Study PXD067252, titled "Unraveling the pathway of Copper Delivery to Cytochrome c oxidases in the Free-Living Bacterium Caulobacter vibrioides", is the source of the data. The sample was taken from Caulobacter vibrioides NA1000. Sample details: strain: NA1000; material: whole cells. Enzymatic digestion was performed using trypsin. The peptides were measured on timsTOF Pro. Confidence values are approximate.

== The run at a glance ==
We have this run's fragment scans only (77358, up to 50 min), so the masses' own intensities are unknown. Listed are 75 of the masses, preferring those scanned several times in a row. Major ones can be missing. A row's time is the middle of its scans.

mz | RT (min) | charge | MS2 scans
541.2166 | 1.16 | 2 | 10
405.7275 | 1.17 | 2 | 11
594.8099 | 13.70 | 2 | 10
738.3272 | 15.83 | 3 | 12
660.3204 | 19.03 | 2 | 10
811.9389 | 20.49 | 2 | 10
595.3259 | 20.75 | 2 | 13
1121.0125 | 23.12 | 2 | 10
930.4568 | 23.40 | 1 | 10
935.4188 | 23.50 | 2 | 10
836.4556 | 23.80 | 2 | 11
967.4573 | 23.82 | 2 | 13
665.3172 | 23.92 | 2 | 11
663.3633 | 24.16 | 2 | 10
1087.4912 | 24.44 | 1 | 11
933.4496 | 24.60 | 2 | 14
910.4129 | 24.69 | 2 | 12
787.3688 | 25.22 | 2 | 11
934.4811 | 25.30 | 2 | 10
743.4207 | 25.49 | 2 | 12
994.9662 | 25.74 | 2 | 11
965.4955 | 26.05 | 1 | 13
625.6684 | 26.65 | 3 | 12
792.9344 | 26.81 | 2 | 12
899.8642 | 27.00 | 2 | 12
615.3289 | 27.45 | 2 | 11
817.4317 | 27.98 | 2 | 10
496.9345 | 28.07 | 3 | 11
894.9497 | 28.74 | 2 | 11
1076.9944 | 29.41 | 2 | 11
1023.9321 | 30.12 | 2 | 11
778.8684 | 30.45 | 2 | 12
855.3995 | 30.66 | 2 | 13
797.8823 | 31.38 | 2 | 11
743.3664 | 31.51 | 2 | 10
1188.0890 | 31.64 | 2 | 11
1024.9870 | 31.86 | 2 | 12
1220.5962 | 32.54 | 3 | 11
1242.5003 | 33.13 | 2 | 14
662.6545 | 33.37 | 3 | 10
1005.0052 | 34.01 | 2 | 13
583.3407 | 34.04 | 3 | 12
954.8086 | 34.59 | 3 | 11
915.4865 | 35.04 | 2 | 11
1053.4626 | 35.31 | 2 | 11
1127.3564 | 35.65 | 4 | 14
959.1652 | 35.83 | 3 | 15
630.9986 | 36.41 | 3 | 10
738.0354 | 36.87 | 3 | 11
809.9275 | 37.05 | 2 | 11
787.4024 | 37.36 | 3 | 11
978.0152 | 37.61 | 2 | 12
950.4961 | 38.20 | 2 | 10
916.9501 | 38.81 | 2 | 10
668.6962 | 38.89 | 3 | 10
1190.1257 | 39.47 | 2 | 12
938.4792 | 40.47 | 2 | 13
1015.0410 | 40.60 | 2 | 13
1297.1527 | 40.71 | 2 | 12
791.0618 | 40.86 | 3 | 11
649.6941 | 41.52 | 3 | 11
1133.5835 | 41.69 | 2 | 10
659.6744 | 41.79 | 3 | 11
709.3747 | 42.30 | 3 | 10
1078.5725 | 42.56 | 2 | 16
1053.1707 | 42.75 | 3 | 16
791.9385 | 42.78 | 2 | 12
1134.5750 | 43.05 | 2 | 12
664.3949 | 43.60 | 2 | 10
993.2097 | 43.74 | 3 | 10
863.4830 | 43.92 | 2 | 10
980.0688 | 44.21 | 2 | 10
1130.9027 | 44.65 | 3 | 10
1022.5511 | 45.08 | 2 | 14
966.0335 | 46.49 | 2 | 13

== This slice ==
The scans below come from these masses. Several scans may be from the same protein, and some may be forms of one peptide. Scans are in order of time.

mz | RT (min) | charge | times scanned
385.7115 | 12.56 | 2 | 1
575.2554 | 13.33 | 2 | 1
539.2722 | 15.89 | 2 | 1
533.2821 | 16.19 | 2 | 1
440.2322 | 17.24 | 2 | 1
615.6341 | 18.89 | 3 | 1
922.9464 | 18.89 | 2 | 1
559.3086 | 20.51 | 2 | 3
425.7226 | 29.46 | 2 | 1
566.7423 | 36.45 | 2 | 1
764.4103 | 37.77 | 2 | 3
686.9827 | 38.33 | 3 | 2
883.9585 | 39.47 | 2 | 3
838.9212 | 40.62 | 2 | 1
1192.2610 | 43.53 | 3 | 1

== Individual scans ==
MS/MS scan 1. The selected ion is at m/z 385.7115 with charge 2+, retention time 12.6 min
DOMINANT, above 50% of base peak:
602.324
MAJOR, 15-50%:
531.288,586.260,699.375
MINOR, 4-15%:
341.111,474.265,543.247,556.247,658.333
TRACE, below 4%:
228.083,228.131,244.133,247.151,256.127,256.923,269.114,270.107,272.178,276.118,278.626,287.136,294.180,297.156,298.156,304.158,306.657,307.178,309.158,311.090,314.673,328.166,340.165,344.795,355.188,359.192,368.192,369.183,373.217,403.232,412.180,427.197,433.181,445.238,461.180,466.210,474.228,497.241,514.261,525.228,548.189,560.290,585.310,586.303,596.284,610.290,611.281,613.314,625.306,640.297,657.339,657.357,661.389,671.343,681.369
Likeliest peptide: APAGAVER 98%
Protein: 16S rRNA m(2)G 1207 methyltransferase RsmC (CCNA_01914, A0A0H3C929)
Labelled peaks:
304.158,y2
403.232,y3
474.265,y4
531.288,y5
602.324,y6
699.375,y7
297.156,b4
368.192,b5
287.136,y2-NH3
514.261,y5-NH3
681.369,y7-H2O

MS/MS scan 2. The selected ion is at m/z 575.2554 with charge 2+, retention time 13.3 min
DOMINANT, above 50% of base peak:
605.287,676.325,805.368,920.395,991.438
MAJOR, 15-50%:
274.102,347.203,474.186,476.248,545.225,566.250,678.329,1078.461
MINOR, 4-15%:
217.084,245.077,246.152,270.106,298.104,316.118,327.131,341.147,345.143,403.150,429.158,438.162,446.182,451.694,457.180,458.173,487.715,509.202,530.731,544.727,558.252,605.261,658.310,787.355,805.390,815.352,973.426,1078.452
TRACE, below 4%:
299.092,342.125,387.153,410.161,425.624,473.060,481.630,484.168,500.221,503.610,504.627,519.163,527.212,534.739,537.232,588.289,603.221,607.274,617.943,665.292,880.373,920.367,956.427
Likeliest peptide: ASADEAEETAR 99%
Protein: SDR pteridine reductase (CCNA_00422, A0A0H3C5D6)
Labelled peaks:
246.152,y2
347.203,y3
476.248,y4
605.287,y5
676.325,y6
805.368,y7
920.395,y8
991.438,y9
1078.461,y10
345.143,b4
474.186,b5
545.225,b6
658.310,y6-H2O
787.355,y7-H2O
451.694,y8-H2O++
973.426,y9-H2O
487.715,y9-NH3++
530.731,y10-H2O++
327.131,b4-H2O
527.212,b6-H2O
566.250,p-H2O++
217.084,int. DE-CO
245.077,int. DE
274.102,int. SAD
387.153,int. ADEA

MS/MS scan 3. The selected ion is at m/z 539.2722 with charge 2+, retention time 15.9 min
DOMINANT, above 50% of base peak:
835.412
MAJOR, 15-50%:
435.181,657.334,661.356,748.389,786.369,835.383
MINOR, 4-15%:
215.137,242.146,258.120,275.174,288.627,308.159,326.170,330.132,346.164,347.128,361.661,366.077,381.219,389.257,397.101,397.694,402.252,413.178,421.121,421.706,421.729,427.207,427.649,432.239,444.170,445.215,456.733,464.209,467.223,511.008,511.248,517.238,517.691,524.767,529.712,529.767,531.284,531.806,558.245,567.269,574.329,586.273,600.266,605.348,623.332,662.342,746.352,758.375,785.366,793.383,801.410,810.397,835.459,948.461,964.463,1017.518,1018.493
Likeliest peptide: IESSSADIQK 99%
Protein: Methyl-accepting chemotaxis protein (CCNA_00626, A0A0H3C683)
Labelled peaks:
275.174,y2
574.329,y5
661.356,y6
748.389,y7
835.412,y8
964.463,y9
785.366,b8-H2O
215.137,a2

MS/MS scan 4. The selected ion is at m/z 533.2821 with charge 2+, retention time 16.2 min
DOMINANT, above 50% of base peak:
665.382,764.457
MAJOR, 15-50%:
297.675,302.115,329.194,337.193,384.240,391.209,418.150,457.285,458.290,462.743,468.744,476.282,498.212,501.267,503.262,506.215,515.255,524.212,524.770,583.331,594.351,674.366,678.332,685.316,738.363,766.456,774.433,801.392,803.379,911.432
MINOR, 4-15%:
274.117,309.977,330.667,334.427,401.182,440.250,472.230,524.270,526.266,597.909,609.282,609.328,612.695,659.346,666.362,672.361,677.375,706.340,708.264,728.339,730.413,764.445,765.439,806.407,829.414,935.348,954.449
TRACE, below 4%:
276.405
Likeliest peptide: DWVAHKPGR 99%
Protein: Protease II PtrB (ptrB, A0A0H3C724)
Labelled peaks:
329.194,y3
457.285,y4
594.351,y5
297.675,y5++
665.382,y6
764.457,y7
302.115,b2
401.182,b3
609.282,b5
274.117,a2
524.270,p-H2O++
524.770,p-NH3++

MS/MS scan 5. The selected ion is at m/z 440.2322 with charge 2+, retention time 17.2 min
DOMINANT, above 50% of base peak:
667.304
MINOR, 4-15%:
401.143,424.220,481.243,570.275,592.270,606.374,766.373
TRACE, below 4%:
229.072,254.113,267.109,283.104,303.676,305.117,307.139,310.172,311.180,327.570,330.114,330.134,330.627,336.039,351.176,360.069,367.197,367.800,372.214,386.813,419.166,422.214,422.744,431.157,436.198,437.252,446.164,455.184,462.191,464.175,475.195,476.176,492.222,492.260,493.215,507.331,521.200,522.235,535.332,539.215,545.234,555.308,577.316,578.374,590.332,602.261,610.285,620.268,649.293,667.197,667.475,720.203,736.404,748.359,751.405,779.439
Likeliest peptide: LVGEGGGYK 99%
Protein: 16S rRNA m(2)G 1207 methyltransferase RsmC (CCNA_01914, A0A0H3C929)
Labelled peaks:
310.172,y2
367.197,y3
424.220,y4
481.243,y5
610.285,y6
667.304,y7
766.373,y8
592.270,y6-H2O
649.293,y7-H2O
748.359,y8-H2O

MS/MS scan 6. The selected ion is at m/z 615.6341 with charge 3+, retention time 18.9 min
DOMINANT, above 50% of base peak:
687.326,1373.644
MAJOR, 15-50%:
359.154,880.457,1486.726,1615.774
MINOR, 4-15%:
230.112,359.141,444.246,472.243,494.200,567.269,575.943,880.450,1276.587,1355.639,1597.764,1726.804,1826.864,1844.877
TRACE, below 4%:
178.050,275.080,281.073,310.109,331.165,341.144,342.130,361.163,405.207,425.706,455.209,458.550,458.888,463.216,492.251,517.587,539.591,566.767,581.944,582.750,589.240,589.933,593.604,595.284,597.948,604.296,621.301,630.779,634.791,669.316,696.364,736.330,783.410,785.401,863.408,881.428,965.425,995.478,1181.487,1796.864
Likeliest peptide: TQEIPSGHDPSKYETR 99%
Protein: Protease II PtrB (ptrB, A0A0H3C724)
Labelled peaks:
405.207,y3
696.364,y5
783.410,y6
880.450,y7
995.478,y8
566.767,y9++
595.284,y10++
1276.587,y11
1373.644,y12
687.326,y12++
1486.726,y13
1615.774,y14
581.944,y15+++
230.112,b2
359.154,b3
472.243,b4
425.706,b8++
965.425,b9
1355.639,y12-H2O
1597.764,y14-H2O
1726.804,y15-NH3
863.408,y15-H2O++
341.144,b3-H2O
342.130,b3-NH3
455.209,b4-NH3
331.165,a3
444.246,a4
1844.877,p
494.200,int. PSGHD

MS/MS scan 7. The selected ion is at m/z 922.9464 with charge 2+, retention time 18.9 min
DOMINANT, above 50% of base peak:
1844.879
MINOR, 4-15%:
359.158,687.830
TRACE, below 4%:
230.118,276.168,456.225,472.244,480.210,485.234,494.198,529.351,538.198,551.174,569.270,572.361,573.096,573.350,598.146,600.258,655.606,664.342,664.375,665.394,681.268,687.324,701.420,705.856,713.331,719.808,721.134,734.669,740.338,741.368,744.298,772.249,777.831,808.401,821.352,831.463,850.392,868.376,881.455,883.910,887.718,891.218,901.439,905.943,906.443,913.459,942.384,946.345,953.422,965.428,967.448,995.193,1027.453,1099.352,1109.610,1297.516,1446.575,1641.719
The same neutral mass as scan 6, in a different charge state and at about the same time. Recurring here: that scan's b2, b3, b4, b9 and y12++.
Likeliest peptide: TQEIPSGHDPSKYETR 90%
Protein: Protease II PtrB (ptrB, A0A0H3C724)
Labelled peaks:
276.168,y2
687.324,y12++
808.401,y14++
230.118,b2
359.158,b3
472.244,b4
850.392,b8
965.428,b9
1844.879,p

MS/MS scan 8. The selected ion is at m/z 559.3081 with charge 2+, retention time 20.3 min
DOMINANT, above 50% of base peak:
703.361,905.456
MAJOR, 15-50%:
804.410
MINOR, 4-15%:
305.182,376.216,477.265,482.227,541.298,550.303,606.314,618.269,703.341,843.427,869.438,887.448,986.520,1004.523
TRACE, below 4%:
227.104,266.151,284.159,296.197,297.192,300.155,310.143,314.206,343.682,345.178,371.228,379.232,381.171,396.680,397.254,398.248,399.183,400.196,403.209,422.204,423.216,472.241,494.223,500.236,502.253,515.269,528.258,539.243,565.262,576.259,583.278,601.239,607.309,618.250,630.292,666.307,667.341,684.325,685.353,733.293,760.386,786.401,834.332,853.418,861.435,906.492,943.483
Likeliest peptide: LVTTPETATGK 99%
Protein: Protease II PtrB (ptrB, A0A0H3C724)
Labelled peaks:
305.182,y3
376.216,y4
477.265,y5
606.314,y6
703.361,y7
804.410,y8
905.456,y9
1004.523,y10
314.206,b3
685.353,y7-H2O
786.401,y8-H2O
887.448,y9-H2O
986.520,y10-H2O
296.197,b3-H2O
550.303,p-H2O++
227.104,int. PE
300.155,int. TTP
500.236,int. PETAT

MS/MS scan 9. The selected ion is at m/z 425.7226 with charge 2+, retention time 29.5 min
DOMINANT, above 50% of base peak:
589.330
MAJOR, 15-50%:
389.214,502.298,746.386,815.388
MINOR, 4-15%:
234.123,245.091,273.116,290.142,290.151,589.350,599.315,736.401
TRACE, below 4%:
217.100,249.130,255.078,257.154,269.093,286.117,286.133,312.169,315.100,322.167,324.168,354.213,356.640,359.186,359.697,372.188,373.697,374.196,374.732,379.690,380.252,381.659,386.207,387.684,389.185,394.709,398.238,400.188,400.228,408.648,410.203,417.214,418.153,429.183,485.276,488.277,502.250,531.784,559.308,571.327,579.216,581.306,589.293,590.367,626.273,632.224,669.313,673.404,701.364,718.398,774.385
Likeliest peptide: NFSLVDR 99%
Protein: Protease II PtrB (ptrB, A0A0H3C724)
Labelled peaks:
290.142,y2
389.214,y3
502.298,y4
589.330,y5
736.401,y6
273.116,y2-NH3
372.188,y3-NH3
485.276,y4-NH3
359.697,y6-H2O++
245.091,b2-NH3
234.123,a2
417.214,p-NH3++

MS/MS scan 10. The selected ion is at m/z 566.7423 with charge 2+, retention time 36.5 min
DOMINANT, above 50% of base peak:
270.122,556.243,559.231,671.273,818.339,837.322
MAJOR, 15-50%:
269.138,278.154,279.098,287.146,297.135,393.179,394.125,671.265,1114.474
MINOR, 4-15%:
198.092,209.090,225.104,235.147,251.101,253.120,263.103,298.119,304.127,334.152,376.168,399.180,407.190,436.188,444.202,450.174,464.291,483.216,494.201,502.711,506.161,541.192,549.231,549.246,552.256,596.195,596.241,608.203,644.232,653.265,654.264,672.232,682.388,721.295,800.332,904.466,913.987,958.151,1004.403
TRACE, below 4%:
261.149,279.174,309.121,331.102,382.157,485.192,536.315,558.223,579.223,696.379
Likeliest peptide: QWFDYDMK 99%
Protein: Protease II PtrB (ptrB, A0A0H3C724)
Labelled peaks:
278.154,y2
393.179,y3
556.243,y4
671.273,y5
818.339,y6
502.711,y7++
653.265,y5-H2O
800.332,y6-H2O
494.201,y7-NH3++
297.135,b2-H2O
298.119,b2-NH3
444.202,b3-H2O
559.231,b4-H2O
837.322,b6-H2O
287.146,a2
558.223,p-NH3++
251.101,int. DY-CO
263.103,int. FD
279.098,int. DY
334.152,int. WF
394.125,int. DYD
541.192,int. FDYD

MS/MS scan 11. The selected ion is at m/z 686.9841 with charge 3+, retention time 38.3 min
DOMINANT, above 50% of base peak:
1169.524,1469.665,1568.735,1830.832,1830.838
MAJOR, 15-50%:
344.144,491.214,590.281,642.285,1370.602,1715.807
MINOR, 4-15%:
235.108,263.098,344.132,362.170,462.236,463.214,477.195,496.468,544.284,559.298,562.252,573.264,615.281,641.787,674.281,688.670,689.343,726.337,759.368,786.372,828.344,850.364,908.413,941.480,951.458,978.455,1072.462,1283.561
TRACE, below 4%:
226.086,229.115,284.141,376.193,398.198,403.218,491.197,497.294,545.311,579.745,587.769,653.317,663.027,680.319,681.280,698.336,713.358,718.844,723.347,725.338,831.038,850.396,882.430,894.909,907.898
Likeliest peptide: DLDFVVSNPPFHEGGGEDK 99%
Protein: 16S rRNA m(2)G 1207 methyltransferase RsmC (CCNA_01914, A0A0H3C929)
Labelled peaks:
562.252,y6
828.344,y8
1072.462,y10
1169.524,y11
1283.561,y12
642.285,y12++
1370.602,y13
1469.665,y14
1568.735,y15
1715.807,y16
1830.832,y17
229.115,b2
344.144,b3
491.214,b4
590.281,b5
689.343,b6
726.337,y14-H2O++
362.170,int. DFV

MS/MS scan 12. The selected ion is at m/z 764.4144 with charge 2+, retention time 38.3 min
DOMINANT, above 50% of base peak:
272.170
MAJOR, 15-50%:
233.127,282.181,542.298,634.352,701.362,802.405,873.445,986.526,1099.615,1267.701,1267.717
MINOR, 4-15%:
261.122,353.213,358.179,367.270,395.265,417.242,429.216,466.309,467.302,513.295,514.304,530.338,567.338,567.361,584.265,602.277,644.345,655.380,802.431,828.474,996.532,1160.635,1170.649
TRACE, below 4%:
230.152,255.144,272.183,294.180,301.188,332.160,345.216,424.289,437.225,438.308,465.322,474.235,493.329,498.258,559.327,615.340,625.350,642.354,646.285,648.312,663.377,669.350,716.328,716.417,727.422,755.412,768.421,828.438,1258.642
Likeliest peptide: PYPAILATGGLSDPR 99%
Protein: Protease II PtrB (ptrB, A0A0H3C724)
Labelled peaks:
272.170,y2
474.235,y4
644.345,y6
701.362,y7
802.405,y8
873.445,y9
437.225,y9++
986.526,y10
1099.615,y11
1170.649,y12
1267.701,y13
634.352,y13++
261.122,b2
358.179,b3
429.216,b4
542.298,b5
655.380,b6
255.144,y2-NH3
625.350,y13-H2O++
233.127,a2
514.304,a5
755.412,p-H2O++
282.181,int. PAI
332.160,int. YPA
395.265,int. PAIL

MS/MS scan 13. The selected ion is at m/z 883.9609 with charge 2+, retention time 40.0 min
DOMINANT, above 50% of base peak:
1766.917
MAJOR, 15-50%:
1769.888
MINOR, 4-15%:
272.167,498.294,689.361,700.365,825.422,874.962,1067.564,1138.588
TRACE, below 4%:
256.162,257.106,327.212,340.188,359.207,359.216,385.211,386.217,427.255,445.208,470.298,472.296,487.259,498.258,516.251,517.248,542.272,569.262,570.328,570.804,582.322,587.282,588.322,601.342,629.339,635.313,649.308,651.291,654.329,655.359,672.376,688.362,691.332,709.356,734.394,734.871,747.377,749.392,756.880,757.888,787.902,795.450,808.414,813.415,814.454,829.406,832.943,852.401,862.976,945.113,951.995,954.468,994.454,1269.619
Likeliest peptide: AAILEMALEHSELSPR 99%
Protein: Transposase (CCNA_00660, A0A0H3C5Z2)
Labelled peaks:
272.167,y2
359.207,y3
472.296,y4
601.342,y5
688.362,y6
825.422,y7
954.468,y8
1067.564,y9
1138.588,y10
1269.619,y11
635.313,y11++
256.162,b3
498.294,b5
629.339,b6
700.365,b7
691.332,y12-NH3++
747.377,y13-H2O++
795.450,b8-H2O
787.902,b15-H2O++
470.298,a5
672.376,a7
874.962,p-H2O++
1766.917,p
427.255,int. AILE
487.259,int. ILEM

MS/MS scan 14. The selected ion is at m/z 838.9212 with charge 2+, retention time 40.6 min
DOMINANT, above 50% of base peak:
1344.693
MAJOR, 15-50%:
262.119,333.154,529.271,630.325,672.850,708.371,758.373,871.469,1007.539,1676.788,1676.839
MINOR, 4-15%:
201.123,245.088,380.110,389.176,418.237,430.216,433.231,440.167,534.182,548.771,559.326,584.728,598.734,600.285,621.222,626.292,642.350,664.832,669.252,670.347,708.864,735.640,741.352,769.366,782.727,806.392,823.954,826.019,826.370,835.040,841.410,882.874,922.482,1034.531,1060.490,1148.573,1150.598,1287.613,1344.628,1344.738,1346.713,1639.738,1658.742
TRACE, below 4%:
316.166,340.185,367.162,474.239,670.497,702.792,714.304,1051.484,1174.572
Likeliest peptide: none found
Several fragments fit a peptide of similar m/z: FNAGGGLGYAFFQGDR (2+), giving b2 262.119, b3 333.154, y6 769.366, y9 1060.490, y12 1287.613, y13 1344.628

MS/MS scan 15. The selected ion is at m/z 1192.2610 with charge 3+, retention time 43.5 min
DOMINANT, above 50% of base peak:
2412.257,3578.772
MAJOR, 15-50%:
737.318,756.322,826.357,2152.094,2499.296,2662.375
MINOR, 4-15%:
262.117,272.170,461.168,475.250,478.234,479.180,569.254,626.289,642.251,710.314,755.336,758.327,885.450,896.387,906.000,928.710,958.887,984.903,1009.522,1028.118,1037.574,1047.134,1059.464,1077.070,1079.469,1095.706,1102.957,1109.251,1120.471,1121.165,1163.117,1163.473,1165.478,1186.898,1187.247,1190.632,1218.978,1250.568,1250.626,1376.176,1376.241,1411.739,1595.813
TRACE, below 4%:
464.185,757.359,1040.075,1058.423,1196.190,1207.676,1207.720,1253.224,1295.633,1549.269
Likeliest peptide: EAYDYIASYSPYDNIGPKPYPAILATGGLSDPR 90%
Protein: Protease II PtrB (ptrB, A0A0H3C724)
Labelled peaks:
272.170,y2
2412.257,y23
2499.296,y24
2662.375,y25
479.180,b4
642.251,b5
755.336,b6
826.357,b7
1163.473,b10
461.168,b4-H2O
737.318,b6-H2O

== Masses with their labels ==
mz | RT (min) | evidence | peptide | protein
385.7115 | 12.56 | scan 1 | APAGAVER | 16S rRNA m(2)G 1207 methyltransferase RsmC (A0A0H3C929)
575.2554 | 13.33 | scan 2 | ASADEAEETAR | SDR pteridine reductase (A0A0H3C5D6)
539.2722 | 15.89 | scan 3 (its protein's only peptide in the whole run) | IESSSADIQK | Methyl-accepting chemotaxis protein (A0A0H3C683) (rests on one peptide)
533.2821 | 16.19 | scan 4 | DWVAHKPGR | ptrB
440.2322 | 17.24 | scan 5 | LVGEGGGYK | 16S rRNA m(2)G 1207 methyltransferase RsmC (A0A0H3C929)
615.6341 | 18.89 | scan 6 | TQEIPSGHDPSKYETR | ptrB
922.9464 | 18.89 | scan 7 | TQEIPSGHDPSKYETR | ptrB
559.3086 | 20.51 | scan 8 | LVTTPETATGK | ptrB
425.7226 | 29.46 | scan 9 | NFSLVDR | ptrB
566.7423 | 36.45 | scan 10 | QWFDYDMK | ptrB
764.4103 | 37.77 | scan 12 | PYPAILATGGLSDPR | ptrB
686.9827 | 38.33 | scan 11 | DLDFVVSNPPFHEGGGEDK | 16S rRNA m(2)G 1207 methyltransferase RsmC (A0A0H3C929)
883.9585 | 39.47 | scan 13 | AAILEMALEHSELSPR | Transposase (A0A0H3C5Z2)
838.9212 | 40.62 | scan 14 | unlabelled | -
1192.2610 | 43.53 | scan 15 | EAYDYIASYSPYDNIGPKPYPAILATGGLSDPR | ptrB

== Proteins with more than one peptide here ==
- Scans 1, 5 and 11: 3 peptides of 16S rRNA m(2)G 1207 methyltransferase RsmC (CCNA_01914, A0A0H3C929). These scans cover residues 51-58, 227-245 and 288-296 of its 302 residues.
- Scans 4, 6, 7, 8, 9, 10, 12 and 15: 7 peptides of Protease II PtrB (ptrB, A0A0H3C724). These scans cover residues 339-349, 354-362, 432-439, 448-463, 513-519 and 634-666 of its 730 residues.